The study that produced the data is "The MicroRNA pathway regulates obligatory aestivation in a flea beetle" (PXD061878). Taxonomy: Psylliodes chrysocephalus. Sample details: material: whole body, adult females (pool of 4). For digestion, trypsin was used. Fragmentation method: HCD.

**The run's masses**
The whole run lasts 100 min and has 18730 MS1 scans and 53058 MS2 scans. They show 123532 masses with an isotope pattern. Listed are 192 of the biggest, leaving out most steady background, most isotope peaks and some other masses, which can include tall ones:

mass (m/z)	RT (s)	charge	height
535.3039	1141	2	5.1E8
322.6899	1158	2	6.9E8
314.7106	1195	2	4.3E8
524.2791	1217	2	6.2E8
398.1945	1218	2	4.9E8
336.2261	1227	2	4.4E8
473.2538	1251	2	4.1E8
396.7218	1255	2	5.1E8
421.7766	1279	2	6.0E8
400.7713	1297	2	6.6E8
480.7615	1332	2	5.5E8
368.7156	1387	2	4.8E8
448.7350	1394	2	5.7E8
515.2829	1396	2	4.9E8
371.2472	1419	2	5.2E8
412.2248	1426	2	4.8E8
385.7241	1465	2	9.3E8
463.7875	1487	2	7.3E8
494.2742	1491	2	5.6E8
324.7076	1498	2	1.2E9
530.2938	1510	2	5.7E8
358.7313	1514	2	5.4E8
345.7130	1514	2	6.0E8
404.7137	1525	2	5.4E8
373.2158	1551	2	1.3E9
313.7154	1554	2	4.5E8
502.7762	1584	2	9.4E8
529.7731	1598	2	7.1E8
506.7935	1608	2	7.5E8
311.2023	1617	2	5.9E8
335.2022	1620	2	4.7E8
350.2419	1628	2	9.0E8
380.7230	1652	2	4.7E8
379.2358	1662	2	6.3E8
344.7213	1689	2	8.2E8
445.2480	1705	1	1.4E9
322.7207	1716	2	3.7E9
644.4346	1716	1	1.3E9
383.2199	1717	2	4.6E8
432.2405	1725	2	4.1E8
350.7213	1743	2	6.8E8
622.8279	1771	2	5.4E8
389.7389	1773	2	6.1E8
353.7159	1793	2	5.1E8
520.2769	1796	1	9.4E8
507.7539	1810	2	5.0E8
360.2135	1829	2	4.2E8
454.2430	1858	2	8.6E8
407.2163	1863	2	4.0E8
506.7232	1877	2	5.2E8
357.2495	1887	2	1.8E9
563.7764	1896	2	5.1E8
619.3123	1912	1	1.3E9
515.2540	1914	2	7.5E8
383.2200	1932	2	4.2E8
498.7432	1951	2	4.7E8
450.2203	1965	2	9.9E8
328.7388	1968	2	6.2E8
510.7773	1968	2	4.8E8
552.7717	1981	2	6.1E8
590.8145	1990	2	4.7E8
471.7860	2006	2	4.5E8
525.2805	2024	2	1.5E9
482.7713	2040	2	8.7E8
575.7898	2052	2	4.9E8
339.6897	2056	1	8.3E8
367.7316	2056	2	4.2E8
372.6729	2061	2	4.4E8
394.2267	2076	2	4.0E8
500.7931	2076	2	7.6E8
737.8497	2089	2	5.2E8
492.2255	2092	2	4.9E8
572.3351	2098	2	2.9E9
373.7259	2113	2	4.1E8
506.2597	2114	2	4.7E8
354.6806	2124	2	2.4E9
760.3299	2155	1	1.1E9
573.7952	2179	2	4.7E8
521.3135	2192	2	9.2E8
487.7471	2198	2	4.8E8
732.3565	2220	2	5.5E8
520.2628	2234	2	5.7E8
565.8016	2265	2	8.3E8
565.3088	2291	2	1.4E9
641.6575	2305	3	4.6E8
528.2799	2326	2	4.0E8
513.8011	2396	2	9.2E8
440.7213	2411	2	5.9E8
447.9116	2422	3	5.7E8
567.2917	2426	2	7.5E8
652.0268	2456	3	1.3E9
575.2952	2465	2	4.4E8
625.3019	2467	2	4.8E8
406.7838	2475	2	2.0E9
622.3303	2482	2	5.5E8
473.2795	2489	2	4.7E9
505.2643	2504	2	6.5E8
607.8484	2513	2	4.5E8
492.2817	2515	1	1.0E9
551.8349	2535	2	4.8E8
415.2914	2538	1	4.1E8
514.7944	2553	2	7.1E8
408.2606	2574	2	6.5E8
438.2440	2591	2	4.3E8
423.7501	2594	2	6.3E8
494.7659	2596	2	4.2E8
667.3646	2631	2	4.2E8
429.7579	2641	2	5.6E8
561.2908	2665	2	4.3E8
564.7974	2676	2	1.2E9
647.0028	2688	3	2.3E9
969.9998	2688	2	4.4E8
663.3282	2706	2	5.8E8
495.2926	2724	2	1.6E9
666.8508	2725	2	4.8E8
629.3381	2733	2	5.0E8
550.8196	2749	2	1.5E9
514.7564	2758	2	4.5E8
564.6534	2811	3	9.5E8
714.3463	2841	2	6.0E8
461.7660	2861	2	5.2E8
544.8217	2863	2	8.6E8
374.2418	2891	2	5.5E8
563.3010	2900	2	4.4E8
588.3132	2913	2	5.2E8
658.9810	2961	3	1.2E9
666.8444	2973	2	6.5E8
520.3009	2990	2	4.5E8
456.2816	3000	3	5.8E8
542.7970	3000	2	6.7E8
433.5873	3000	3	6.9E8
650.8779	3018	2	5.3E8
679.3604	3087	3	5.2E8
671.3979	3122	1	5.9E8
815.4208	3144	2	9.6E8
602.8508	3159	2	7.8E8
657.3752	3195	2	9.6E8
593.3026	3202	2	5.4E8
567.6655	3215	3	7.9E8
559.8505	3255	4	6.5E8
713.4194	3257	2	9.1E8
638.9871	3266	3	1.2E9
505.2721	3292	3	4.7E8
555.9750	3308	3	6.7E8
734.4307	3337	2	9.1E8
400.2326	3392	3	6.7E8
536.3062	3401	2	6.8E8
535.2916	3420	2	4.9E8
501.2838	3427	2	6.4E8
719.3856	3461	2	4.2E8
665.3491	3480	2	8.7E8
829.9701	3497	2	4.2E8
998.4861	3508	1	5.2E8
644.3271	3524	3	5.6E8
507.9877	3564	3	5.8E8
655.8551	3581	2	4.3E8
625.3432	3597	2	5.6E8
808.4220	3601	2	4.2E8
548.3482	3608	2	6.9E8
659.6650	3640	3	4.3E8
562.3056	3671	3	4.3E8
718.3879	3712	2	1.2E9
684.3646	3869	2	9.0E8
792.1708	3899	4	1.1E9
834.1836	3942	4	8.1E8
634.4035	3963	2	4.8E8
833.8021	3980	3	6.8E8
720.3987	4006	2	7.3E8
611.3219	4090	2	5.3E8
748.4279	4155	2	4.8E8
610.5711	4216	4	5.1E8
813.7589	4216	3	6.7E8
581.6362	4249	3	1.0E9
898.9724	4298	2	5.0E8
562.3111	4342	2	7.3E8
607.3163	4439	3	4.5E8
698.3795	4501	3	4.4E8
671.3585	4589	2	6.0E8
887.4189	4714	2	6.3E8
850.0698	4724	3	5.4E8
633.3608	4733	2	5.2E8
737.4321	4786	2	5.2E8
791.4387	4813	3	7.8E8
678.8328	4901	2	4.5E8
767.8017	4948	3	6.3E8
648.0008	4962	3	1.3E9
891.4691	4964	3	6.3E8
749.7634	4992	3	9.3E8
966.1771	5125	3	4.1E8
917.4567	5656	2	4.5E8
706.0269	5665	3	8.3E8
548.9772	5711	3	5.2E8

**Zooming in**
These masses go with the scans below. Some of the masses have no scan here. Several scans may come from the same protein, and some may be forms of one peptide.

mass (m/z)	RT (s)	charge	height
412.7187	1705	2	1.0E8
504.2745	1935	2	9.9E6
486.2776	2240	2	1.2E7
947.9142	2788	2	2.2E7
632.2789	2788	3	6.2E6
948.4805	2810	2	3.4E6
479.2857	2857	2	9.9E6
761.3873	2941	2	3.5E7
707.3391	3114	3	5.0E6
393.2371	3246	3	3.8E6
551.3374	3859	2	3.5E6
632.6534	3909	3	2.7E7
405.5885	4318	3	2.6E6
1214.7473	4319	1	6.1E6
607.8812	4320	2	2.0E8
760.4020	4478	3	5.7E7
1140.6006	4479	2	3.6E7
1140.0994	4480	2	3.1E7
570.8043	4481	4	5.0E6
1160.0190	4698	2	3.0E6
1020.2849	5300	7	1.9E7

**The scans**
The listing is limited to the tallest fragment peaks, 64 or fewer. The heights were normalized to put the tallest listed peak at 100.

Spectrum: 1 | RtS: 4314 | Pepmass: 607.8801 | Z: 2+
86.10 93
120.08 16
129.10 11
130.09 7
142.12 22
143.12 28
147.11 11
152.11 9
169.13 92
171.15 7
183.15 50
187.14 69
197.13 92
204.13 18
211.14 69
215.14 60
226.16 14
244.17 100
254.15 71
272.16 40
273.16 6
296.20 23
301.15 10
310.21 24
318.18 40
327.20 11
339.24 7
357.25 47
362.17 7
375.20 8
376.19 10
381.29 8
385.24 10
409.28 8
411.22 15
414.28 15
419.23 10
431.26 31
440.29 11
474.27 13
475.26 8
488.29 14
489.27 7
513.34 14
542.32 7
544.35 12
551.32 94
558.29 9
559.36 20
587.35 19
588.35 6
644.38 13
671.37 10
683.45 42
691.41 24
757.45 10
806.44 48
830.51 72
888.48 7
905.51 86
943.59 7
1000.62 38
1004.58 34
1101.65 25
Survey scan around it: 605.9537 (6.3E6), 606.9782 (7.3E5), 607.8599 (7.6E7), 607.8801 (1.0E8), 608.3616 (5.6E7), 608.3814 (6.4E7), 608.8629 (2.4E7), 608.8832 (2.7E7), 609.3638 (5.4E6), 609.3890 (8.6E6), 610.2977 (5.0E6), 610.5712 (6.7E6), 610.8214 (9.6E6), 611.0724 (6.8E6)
Fragment assignments:
147.11,y1 +K
244.17,y2 +P
357.25,y3 +I
513.34,y5 +VG
683.45,y7 +GL
830.51,y8 +F
943.59,y9 +I
1000.62,y10 +G
215.14,b2 +LT
272.16,b3 +G
385.24,b4 +I
129.10,y1-H2O
130.09,y1-NH3
226.16,y2-H2O
339.24,y3-H2O
197.13,b2-H2O
254.15,b3-H2O
187.14,a2
327.20,GLVG internal
375.20,GIFG internal
419.23,TGIF internal
86.10,immonium L/I
120.08,immonium F
Best candidate: LTGIFGLVGIPK [firm, 99%]
Looks chimeric with: LPVVDFILNGK (2+), giving y2 204.13, b2 211.14, b3 310.21, y3 318.18, b4 409.28, y4 431.26, y5 544.35, b6 671.37, y6 691.41, y7 806.44, y8 905.51, y9 1004.58

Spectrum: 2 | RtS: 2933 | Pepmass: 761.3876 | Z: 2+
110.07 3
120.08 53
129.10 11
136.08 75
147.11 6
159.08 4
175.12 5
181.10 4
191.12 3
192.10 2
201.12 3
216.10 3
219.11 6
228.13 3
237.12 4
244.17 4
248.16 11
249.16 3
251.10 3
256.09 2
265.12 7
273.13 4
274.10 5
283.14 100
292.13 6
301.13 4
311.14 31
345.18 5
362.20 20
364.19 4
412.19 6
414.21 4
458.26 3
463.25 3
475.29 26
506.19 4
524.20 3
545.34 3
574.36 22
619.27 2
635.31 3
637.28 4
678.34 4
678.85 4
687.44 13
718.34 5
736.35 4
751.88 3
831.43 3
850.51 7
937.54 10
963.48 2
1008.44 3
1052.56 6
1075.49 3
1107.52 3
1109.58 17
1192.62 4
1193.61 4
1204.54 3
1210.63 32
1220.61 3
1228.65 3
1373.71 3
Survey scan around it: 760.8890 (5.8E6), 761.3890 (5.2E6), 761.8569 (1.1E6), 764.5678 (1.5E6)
Fragment assignments: no assignments
Best candidate: none found

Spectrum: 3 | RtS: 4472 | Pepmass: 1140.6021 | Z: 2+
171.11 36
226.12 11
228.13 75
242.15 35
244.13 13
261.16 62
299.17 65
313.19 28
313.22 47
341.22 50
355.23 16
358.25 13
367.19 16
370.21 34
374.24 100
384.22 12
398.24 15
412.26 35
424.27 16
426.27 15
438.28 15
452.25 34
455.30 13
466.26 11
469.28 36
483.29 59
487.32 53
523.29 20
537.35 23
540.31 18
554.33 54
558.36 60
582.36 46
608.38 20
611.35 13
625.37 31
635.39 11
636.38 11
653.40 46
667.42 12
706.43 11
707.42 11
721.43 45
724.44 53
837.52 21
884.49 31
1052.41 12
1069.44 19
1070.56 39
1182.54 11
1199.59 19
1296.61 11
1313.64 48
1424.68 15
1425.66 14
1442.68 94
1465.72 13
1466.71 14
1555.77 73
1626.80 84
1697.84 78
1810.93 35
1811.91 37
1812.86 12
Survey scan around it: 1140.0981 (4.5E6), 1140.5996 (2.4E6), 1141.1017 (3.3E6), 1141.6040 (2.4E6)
Fragment assignments:
261.16,y2 +NK
374.24,y3 +L
487.32,y4 +I
558.36,y5 +A
721.43,y6 +Y
884.49,y7 +Y
1070.56,y9 +GE
1199.59,y10 +E
1313.64,y11 +N
1442.68,y12 +E
1555.77,y13 +I
1626.80,y14 +A
1697.84,y15 +A
1810.93,y16 +L
171.11,b2 +AV
228.13,b3 +G
341.22,b4 +L
469.28,b5 +Q
582.36,b6 +L
653.40,b7 +A
724.44,b8 +A
837.52,b9 +I
244.13,y2-NH3
1296.61,y11-NH3
1424.68,y12-H2O
1425.66,y12-NH3
452.25,b5-NH3
635.39,b7-H2O
706.43,b8-H2O
313.22,a4
242.15,LQ internal
299.17,GLQ internal
313.19,QLA internal
355.23,LQL internal
398.24,VGLQ internal
412.26,GLQL internal
426.27,LQLA internal
Best candidate: AVGLQLAAIENEGEYYAILNK with an M+1 precursor [firm, 99%]

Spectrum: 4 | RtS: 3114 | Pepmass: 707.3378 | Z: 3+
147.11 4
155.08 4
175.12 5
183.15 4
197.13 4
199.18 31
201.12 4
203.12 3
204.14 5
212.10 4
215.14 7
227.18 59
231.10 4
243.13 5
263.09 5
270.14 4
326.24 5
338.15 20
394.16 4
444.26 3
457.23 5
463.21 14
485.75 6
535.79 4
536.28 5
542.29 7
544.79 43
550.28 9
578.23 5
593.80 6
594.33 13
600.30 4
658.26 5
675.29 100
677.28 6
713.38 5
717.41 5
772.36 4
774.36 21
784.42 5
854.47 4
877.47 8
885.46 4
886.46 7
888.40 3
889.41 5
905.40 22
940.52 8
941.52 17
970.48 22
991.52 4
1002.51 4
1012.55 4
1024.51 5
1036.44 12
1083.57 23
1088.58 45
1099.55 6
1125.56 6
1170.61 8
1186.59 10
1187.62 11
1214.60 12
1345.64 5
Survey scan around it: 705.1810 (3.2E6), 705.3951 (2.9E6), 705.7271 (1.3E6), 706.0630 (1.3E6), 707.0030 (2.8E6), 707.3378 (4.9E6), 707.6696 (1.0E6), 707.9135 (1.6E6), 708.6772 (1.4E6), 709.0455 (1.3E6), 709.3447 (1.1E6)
Fragment assignments:
175.12,y1 +R
463.21,y3 +C(+57.02)Q
578.23,y4 +D
675.29,y5 +P
338.15,y5²⁺
774.36,y6 +V
905.40,y7 +M
1036.44,y8 +M
600.30,b5
713.38,b6 +L
784.42,b7 +A
457.23,b8²⁺ +E
970.48,b9 +G
485.75,b9²⁺
1083.57,b10 +L
542.29,b10²⁺
1214.60,b11 +M
1345.64,b12 +M
658.26,y5-NH3
197.13,VP internal
263.09,MM internal
Best candidate: KQDEVLAEGLMMVPDC(+57.02)QR with an M+1 precursor [firm, 99%]

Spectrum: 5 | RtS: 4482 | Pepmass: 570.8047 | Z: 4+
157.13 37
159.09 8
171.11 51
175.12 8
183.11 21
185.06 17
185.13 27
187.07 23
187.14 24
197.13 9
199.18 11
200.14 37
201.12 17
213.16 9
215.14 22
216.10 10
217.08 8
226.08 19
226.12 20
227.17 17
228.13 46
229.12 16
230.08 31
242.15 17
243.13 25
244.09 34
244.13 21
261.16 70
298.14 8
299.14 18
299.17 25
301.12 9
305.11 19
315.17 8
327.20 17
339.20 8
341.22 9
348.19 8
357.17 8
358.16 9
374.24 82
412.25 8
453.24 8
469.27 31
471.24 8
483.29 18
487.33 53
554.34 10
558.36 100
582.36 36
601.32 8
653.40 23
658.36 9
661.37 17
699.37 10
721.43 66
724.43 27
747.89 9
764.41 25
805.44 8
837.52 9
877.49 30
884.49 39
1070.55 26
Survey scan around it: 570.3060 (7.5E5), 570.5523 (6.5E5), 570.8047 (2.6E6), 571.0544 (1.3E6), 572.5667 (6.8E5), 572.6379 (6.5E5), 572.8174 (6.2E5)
Fragment assignments:
261.16,y2 +NK
374.24,y3 +L
487.33,y4 +I
558.36,y5 +A
721.43,y6 +Y
884.49,y7 +Y
1070.55,y9 +GE
171.11,b2 +AV
228.13,b3 +G
341.22,b4 +L
469.27,b5 +Q
582.36,b6 +L
653.40,b7 +A
724.43,b8 +A
837.52,b9 +I
244.13,y2-NH3
200.14,a3
157.13,LA-CO internal
185.13,LA internal
187.07,EG internal
199.18,IL-CO internal
215.14,IE-CO internal
216.10,EN-CO internal
226.08,EN-H2O internal
227.17,IL internal
242.15,LQ internal
243.13,IE internal
244.09,EN internal
299.17,GLQ internal
301.12,NEG internal
348.19,YAI internal
357.17,IEN internal
Best candidate: AVGLQLAAIENEGEYYAILNK with an M+1 precursor [firm, 99%]

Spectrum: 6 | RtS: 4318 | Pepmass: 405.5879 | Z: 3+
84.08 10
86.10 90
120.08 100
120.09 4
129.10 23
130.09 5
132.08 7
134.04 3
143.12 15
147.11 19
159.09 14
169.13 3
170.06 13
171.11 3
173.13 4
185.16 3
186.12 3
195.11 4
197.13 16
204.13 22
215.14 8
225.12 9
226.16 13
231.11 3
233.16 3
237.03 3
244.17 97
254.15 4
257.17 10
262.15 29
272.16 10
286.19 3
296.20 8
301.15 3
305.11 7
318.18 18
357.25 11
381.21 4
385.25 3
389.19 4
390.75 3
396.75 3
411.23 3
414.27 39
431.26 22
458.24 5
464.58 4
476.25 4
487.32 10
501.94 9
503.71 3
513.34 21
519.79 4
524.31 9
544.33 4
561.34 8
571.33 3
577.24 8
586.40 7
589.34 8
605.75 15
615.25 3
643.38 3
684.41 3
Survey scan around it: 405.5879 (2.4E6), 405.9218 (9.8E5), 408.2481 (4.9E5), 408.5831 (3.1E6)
Same neutral mass as scan 1, at another charge and at about the same time. The peaks in common include scan 1's b2, b3, b4, y1, y2, y3 and y5.
Fragment assignments:
147.11,y1 +K
244.17,y2 +P
357.25,y3 +I
414.27,y4 +G
513.34,y5 +V
257.17,y5²⁺
215.14,b2 +LT
272.16,b3 +G
385.25,b4 +I
589.34,b6 +FG
129.10,y1-H2O
130.09,y1-NH3
226.16,y2-H2O
197.13,b2-H2O
254.15,b3-H2O
571.33,b6-H2O
684.41,b7-H2O
561.34,a6
143.12,GI-CO internal
171.11,GI internal
318.18,GIF internal
431.26,IFGL internal
84.08,immonium K-NH3
86.10,immonium L/I
120.08,immonium F
Best candidate: LTGIFGLVGIPK [firm, 99%]

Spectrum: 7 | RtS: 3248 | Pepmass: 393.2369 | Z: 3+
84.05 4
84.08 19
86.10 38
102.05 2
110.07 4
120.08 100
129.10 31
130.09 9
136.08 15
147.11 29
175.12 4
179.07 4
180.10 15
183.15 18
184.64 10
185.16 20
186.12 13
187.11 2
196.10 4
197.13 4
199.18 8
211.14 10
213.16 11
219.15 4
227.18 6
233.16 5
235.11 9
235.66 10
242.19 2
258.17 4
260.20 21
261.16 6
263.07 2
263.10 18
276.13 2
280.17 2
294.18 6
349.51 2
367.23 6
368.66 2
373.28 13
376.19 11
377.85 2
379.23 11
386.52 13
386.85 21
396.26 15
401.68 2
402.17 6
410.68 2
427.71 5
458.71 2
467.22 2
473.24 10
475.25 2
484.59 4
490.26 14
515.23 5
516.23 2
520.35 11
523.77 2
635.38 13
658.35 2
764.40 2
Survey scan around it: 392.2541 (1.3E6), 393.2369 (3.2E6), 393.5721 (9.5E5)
Fragment assignments:
147.11,y1 +K
260.20,y2 +L
373.28,y3 +L
520.35,y4 +F
635.38,y5 +D
186.12,b2 +GK
396.26,b4 +PI
658.35,b6 +FD
129.10,y1-H2O
130.09,y1-NH3
242.19,y2-H2O
379.23,b4-NH3
183.15,PI-CO internal
199.18,LL-CO internal
211.14,PI internal
227.18,LL internal
233.16,IF-CO internal
235.11,FD-CO internal
261.16,IF internal
263.10,FD internal
376.19,IFD internal
473.24,PIFD internal
84.08,immonium K-NH3
86.10,immonium L/I
120.08,immonium F
Best candidate: GKPIFDFLLK [firm, 99%]

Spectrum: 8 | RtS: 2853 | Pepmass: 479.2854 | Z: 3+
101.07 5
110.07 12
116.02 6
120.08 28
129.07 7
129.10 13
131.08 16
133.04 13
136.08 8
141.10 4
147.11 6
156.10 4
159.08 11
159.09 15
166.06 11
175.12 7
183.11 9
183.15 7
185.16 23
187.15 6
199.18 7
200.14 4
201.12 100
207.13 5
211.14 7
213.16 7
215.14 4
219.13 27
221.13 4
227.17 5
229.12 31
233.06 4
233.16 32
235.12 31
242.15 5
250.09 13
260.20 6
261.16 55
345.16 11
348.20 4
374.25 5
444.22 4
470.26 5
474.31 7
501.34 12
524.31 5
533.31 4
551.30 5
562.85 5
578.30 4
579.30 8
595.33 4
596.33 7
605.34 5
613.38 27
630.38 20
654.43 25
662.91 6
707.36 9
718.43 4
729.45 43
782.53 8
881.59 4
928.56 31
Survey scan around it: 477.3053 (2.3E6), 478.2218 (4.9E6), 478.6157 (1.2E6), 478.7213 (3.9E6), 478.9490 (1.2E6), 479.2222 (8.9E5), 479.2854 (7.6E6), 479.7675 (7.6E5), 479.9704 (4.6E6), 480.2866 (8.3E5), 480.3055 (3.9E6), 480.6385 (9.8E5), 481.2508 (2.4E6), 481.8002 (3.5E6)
Fragment assignments: no assignments
Best candidate: no peptide assigned

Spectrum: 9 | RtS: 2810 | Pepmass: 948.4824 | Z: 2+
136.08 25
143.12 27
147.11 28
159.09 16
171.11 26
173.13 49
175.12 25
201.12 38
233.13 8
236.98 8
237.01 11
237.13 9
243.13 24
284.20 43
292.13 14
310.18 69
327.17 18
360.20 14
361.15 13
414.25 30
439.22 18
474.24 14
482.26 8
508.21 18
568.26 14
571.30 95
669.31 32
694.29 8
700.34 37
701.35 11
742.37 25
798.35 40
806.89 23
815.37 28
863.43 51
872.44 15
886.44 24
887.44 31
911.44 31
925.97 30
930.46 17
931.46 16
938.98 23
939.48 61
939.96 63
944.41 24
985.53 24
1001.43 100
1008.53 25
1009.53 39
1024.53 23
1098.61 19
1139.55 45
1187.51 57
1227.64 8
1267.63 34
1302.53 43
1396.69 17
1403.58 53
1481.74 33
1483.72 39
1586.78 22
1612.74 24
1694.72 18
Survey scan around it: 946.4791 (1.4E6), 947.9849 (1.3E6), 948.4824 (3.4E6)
Fragment assignments:
147.11,y1 +K
310.18,y2 +Y
439.22,y3 +E
568.26,y4 +E
669.31,y5 +T
798.35,y6 +E
911.44,y7 +I
1024.53,y8 +L
1139.55,y9 +D
1267.63,y10 +K
1396.69,y11 +E
1483.72,y12 +S
742.37,y12²⁺
806.89,y13²⁺ +E
863.43,y14²⁺ +L
171.11,b2 +GI
284.20,b3 +L
872.44,b8
985.53,b9 +L
1098.61,b10 +I
1227.64,b11 +E
1586.78,b14 +TEE
482.26,b5-H2O
143.12,a2
939.48,p-H2O²⁺
939.96,p-NH3²⁺
243.13,LE internal
136.08,immonium Y
Best candidate: GILESEKDLIETEEYK [firm, 99%]
Looks chimeric with: SISGFTDWGEDEPNNAR (2+), giving y1 175.12, b2 201.12, y3 360.20, y5 571.30, y6 700.34, y7 815.37, y8 944.41, y9 1001.43, y10 1187.51, y11 1302.53, y12 1403.58, y15 1694.72

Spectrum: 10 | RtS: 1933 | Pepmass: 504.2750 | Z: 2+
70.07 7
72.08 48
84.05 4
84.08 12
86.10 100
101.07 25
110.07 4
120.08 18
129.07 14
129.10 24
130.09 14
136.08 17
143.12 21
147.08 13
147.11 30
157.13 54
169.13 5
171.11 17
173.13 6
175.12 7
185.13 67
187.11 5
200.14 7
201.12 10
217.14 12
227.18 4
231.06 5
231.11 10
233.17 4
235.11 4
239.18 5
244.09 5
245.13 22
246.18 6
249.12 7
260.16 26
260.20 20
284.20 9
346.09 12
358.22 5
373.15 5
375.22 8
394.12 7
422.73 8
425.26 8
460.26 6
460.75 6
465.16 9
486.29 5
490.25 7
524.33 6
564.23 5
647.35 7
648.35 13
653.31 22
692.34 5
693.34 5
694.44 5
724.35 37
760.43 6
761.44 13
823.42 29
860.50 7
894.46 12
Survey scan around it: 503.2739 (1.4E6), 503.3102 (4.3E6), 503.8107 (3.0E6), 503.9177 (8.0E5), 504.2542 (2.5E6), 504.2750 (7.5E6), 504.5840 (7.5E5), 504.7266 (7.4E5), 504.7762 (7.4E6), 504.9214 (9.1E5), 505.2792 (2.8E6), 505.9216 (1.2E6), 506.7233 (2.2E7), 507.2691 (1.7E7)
Fragment assignments:
147.11,y1 +K
260.20,y2 +L
375.22,y3 +D
490.25,y4 +D
653.31,y5 +Y
724.35,y6 +A
823.42,y7 +V
894.46,y8 +A
185.13,b2 +LA
284.20,b3 +V
129.10,y1-H2O
130.09,y1-NH3
157.13,a2
143.12,AV-CO internal
171.11,AV internal
231.06,DD internal
235.11,AY internal
394.12,YDD internal
465.16,AYDD internal
72.08,immonium V
84.08,immonium K-NH3
86.10,immonium L/I
136.08,immonium Y
Best candidate: LAVAYDDLK [firm, 99%]

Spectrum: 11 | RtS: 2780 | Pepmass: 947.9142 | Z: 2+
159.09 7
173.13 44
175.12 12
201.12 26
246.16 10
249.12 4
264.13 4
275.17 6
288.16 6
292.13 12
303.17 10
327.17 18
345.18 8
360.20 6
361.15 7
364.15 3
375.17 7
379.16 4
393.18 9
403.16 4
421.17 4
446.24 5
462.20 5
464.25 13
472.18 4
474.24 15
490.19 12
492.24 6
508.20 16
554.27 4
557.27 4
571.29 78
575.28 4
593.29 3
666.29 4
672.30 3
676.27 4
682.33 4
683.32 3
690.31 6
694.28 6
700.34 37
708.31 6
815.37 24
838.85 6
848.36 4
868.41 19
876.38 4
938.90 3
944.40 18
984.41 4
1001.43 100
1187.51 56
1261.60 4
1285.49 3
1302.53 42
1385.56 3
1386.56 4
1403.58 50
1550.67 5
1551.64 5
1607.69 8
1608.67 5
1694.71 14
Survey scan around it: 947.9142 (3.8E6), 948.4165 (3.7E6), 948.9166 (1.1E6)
Fragment assignments:
175.12,y1 +R
246.16,y2 +A
360.20,y3 +N
571.29,y5 +PN
700.34,y6 +E
815.37,y7 +D
944.40,y8 +E
1001.43,y9 +G
1187.51,y10 +W
1302.53,y11 +D
1403.58,y12 +T
1607.69,y14 +GF
1694.71,y15 +S
201.12,b2 +SI
288.16,b3 +S
345.18,b4 +G
492.24,b5 +F
593.29,b6 +T
708.31,b7 +D
554.27,y5-NH3
682.33,y6-H2O
984.41,y9-NH3
1385.56,y12-H2O
1386.56,y12-NH3
838.85,y15-H2O²⁺
327.17,b4-H2O
575.28,b6-H2O
690.31,b7-H2O
876.38,b8-H2O
173.13,a2
464.25,a5
938.90,p-H2O²⁺
249.12,FT internal
292.13,SGF internal
364.15,FTD internal
393.18,SGFT internal
403.16,TDW internal
421.17,GFTD internal
159.09,immonium W
Best candidate: SISGFTDWGEDEPNNAR [firm, 99%]

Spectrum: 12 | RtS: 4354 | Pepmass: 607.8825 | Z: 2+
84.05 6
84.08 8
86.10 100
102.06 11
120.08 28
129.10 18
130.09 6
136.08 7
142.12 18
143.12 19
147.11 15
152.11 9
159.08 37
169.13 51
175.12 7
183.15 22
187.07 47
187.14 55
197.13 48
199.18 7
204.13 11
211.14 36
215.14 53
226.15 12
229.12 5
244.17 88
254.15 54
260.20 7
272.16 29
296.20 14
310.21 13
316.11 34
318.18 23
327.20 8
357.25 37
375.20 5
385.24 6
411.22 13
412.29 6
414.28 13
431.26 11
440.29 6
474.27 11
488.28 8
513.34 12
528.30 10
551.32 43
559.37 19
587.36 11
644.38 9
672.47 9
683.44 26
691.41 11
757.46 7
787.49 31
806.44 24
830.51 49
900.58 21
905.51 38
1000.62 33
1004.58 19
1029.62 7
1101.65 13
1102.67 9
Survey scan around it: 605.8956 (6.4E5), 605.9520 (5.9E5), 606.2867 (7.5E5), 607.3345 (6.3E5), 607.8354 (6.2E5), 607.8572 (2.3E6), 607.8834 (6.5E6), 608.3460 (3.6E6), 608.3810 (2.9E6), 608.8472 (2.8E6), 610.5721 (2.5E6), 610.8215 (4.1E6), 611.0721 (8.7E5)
Same precursor as scan 1. The peaks in common include that scan's b4, y1, y2, y3, y5, y7, y8 and y10.
Fragment assignments:
147.11,y1 +K
244.17,y2 +P
357.25,y3 +I
414.28,y4 +G
513.34,y5 +V
683.44,y7 +GL
830.51,y8 +F
1000.62,y10 +GI
215.14,b2 +LT
272.16,b3 +G
385.24,b4 +I
129.10,y1-H2O
130.09,y1-NH3
226.15,y2-H2O
197.13,b2-H2O
254.15,b3-H2O
187.14,a2
159.08,TG internal
183.15,IP-CO internal
211.14,IP internal
327.20,GLVG internal
375.20,GIFG internal
84.08,immonium K-NH3
86.10,immonium L/I
120.08,immonium F
Best candidate: LTGIFGLVGIPK [good, 90%]
Looks chimeric with: DAEIDLSLVIK (2+), giving b2 187.07, y2 260.20, b3 316.11, y7 787.49, y8 900.58, y9 1029.62

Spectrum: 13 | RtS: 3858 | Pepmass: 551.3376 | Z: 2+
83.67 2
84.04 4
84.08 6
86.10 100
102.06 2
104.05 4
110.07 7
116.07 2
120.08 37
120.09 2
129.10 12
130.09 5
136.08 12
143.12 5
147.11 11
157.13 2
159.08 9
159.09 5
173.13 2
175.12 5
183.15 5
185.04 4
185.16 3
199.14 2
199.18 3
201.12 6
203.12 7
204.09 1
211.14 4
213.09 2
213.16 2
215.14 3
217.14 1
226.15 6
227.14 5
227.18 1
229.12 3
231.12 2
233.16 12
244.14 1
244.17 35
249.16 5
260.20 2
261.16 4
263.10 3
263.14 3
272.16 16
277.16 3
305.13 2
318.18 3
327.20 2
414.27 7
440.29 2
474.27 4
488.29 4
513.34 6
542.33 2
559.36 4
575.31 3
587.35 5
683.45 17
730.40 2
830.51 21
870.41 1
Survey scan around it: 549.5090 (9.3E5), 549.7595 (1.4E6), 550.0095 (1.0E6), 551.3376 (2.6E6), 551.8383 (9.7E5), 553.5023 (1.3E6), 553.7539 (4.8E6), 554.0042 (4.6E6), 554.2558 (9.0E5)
Relative to scan 6, this peptide measures about 113.08 Da lighter. Recurring here: that scan's y1, y2, y4 and y5. Moved by the same mass: that scan's b3 to 159.08 (b2 here), b4 to 272.16 (b3 here).
Fragment assignments:
147.11,y1 +K
244.17,y2 +P
414.27,y4 +GI
513.34,y5 +V
683.45,y7 +GL
830.51,y8 +F
159.08,b2 +TG
272.16,b3 +I
129.10,y1-H2O
130.09,y1-NH3
226.15,y2-H2O
227.14,y2-NH3
542.33,p-H2O²⁺
183.15,IP-CO internal
185.16,LV-CO internal
211.14,IP internal
213.16,LV internal
233.16,IF-CO internal
261.16,IF internal
318.18,GIF internal
327.20,GLVG internal
84.08,immonium K-NH3
86.10,immonium L/I
120.08,immonium F
Best candidate: TGIFGLVGIPK [firm, 99%]

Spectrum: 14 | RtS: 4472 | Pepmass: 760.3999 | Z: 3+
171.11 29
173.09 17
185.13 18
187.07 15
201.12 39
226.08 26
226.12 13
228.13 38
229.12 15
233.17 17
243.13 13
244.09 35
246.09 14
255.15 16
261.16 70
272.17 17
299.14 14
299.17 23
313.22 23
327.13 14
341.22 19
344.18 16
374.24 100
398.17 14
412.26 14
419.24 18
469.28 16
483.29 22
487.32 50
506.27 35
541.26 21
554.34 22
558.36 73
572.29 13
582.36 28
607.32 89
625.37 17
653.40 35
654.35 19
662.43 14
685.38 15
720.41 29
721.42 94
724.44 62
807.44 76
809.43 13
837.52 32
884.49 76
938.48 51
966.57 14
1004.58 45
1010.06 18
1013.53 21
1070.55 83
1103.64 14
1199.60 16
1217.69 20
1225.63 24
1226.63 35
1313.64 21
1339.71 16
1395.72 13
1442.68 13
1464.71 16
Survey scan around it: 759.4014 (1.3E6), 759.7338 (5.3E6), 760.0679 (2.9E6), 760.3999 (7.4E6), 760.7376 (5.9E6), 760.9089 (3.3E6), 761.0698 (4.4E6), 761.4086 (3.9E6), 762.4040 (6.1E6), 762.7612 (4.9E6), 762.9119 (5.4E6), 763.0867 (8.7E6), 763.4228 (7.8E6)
Fragment assignments:
261.16,y2 +NK
374.24,y3 +L
487.32,y4 +I
558.36,y5 +A
721.42,y6 +Y
884.49,y7 +Y
1013.53,y8 +E
1070.55,y9 +G
1199.60,y10 +E
1313.64,y11 +N
1442.68,y12 +E
171.11,b2 +AV
228.13,b3 +G
341.22,b4 +L
469.28,b5 +Q
582.36,b6 +L
653.40,b7 +A
724.44,b8 +A
837.52,b9 +I
966.57,b10 +E
1395.72,b14
313.22,a4
185.13,LA internal
187.07,EG internal
226.08,EN-H2O internal
243.13,IE internal
244.09,EN internal
299.14,YY-CO internal
299.17,GLQ internal
327.13,YY internal
398.17,YYA internal
412.26,GLQL internal
Best candidate: AVGLQLAAIENEGEYYAILNK [firm, 99%]

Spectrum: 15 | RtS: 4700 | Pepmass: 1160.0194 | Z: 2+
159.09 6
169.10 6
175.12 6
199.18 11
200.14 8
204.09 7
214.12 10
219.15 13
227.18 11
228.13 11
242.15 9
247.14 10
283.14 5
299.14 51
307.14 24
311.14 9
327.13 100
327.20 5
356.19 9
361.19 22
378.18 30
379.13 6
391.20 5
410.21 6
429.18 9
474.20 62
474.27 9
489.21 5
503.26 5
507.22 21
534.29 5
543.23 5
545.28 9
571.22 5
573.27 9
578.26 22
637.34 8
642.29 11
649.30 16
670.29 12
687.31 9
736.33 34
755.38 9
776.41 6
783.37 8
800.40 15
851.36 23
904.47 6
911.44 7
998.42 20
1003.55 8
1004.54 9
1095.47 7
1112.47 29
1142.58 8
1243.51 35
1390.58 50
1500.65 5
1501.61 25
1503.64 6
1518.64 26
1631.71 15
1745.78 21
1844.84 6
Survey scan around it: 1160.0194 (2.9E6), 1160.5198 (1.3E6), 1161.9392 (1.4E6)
Fragment assignments:
307.14,y2 +C(+57.02)K
378.18,y3 +A
507.22,y4 +E
578.26,y5 +A
649.30,y6 +A
736.33,y7 +S
851.36,y8 +D
998.42,y9 +F
1112.47,y10 +N
1243.51,y11 +M
1390.58,y12 +F
1518.64,y13 +Q
1631.71,y14 +L
1745.78,y15 +N
1844.84,y16 +V
327.13,b2 +YY
474.20,b3 +F
573.27,b4 +V
687.31,b5 +N
800.40,b6 +L
489.21,y4-H2O
1501.61,y13-NH3
670.29,b5-NH3
783.37,b6-NH3
299.14,a2
200.14,NL-CO internal
214.12,VN internal
219.15,FV-CO internal
228.13,NL internal
242.15,LQ internal
247.14,FV internal
283.14,YF-CO internal
311.14,YF internal
327.20,VNL internal
356.19,NLQ internal
361.19,FVN internal
410.21,YFV internal
474.27,FVNL internal
503.26,NLQF internal
Best candidate: YYFVNLQFMNFDSAAEAC(+57.02)K with an M+1 precursor [firm, 99%]

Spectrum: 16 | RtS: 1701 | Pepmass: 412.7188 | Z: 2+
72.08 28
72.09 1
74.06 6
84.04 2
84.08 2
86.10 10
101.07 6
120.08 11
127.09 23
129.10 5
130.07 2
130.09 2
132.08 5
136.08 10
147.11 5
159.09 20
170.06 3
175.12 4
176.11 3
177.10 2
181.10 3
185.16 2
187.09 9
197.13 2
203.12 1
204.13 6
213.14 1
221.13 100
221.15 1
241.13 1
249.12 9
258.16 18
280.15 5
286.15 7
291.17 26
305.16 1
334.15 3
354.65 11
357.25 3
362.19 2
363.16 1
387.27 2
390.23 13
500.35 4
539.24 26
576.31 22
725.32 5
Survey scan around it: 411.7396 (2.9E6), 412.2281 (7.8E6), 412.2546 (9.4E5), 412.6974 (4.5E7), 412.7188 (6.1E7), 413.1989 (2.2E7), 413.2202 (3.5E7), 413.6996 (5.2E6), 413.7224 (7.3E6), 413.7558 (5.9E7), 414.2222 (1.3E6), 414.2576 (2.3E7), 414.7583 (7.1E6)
Fragment assignments:
147.11,y1 +K
204.13,y2 +G
291.17,y3 +S
390.23,y4 +V
576.31,y5 +W
362.19,y6²⁺ +F
249.12,b2 +TF
129.10,y1-H2O
130.09,y1-NH3
280.15,y5-NH3²⁺
74.06,a1
221.13,a2
258.16,WV-CO internal
286.15,WV internal
334.15,FW internal
72.08,immonium V
84.08,immonium K-NH3
120.08,immonium F
159.09,immonium W
Best candidate: TFWVSGK [firm, 99%]

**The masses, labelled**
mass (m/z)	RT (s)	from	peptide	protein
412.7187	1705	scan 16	TFWVSGK	C-type lectin domain-containing protein (A0A9P0GBZ3)
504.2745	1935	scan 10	LAVAYDDLK	Tubulin-specific chaperone A (A0A9P0D6Q8)
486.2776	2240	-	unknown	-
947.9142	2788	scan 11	SISGFTDWGEDEPNNAR	C-type lectin domain-containing protein (A0A9P0GBZ3)
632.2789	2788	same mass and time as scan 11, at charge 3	SISGFTDWGEDEPNNAR	C-type lectin domain-containing protein (A0A9P0GBZ3)
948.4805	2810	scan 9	GILESEKDLIETEEYK	Tubulin-specific chaperone A (A0A9P0D6Q8)
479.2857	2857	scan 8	unknown	-
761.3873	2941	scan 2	unknown	-
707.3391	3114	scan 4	KQDEVLAEGLMMVPDC(+57.02)QR with an M+1 precursor	Tubulin-specific chaperone A (A0A9P0D6Q8)
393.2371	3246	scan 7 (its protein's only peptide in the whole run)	GKPIFDFLLK	Elongator complex protein 5 (A0A9P0CQC6) (rests on one peptide)
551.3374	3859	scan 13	TGIFGLVGIPK	C-type lectin domain-containing protein (A0A9P0GBZ3)
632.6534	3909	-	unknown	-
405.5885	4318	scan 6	LTGIFGLVGIPK	C-type lectin domain-containing protein (A0A9P0GBZ3)
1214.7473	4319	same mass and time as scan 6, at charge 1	LTGIFGLVGIPK	C-type lectin domain-containing protein (A0A9P0GBZ3)
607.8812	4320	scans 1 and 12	LTGIFGLVGIPK	C-type lectin domain-containing protein (A0A9P0GBZ3)
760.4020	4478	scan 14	AVGLQLAAIENEGEYYAILNK	C-type lectin domain-containing protein (A0A9P0GBZ3)
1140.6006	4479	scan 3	AVGLQLAAIENEGEYYAILNK with an M+1 precursor	C-type lectin domain-containing protein (A0A9P0GBZ3)
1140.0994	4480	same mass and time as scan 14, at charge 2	AVGLQLAAIENEGEYYAILNK	C-type lectin domain-containing protein (A0A9P0GBZ3)
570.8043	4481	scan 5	AVGLQLAAIENEGEYYAILNK with an M+1 precursor	C-type lectin domain-containing protein (A0A9P0GBZ3)
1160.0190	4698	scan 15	YYFVNLQFMNFDSAAEAC(+57.02)K with an M+1 precursor	C-type lectin domain-containing protein (A0A9P0GBZ3)
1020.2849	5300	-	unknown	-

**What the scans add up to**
- Scans 1, 3, 5, 6, 11, 12, 13, 14, 15 and 16: 6 peptides of C-type lectin domain-containing protein (PSYICH_LOCUS10545, A0A9P0GBZ3). These scans cover residues 36-94 and 111-127 of its 164 residues.
- Scans 4, 9 and 10: 3 peptides of Tubulin-specific chaperone A (PSYICH_LOCUS13403, A0A9P0D6Q8). These scans cover residues 52-69 and 71-95 of its 117 residues.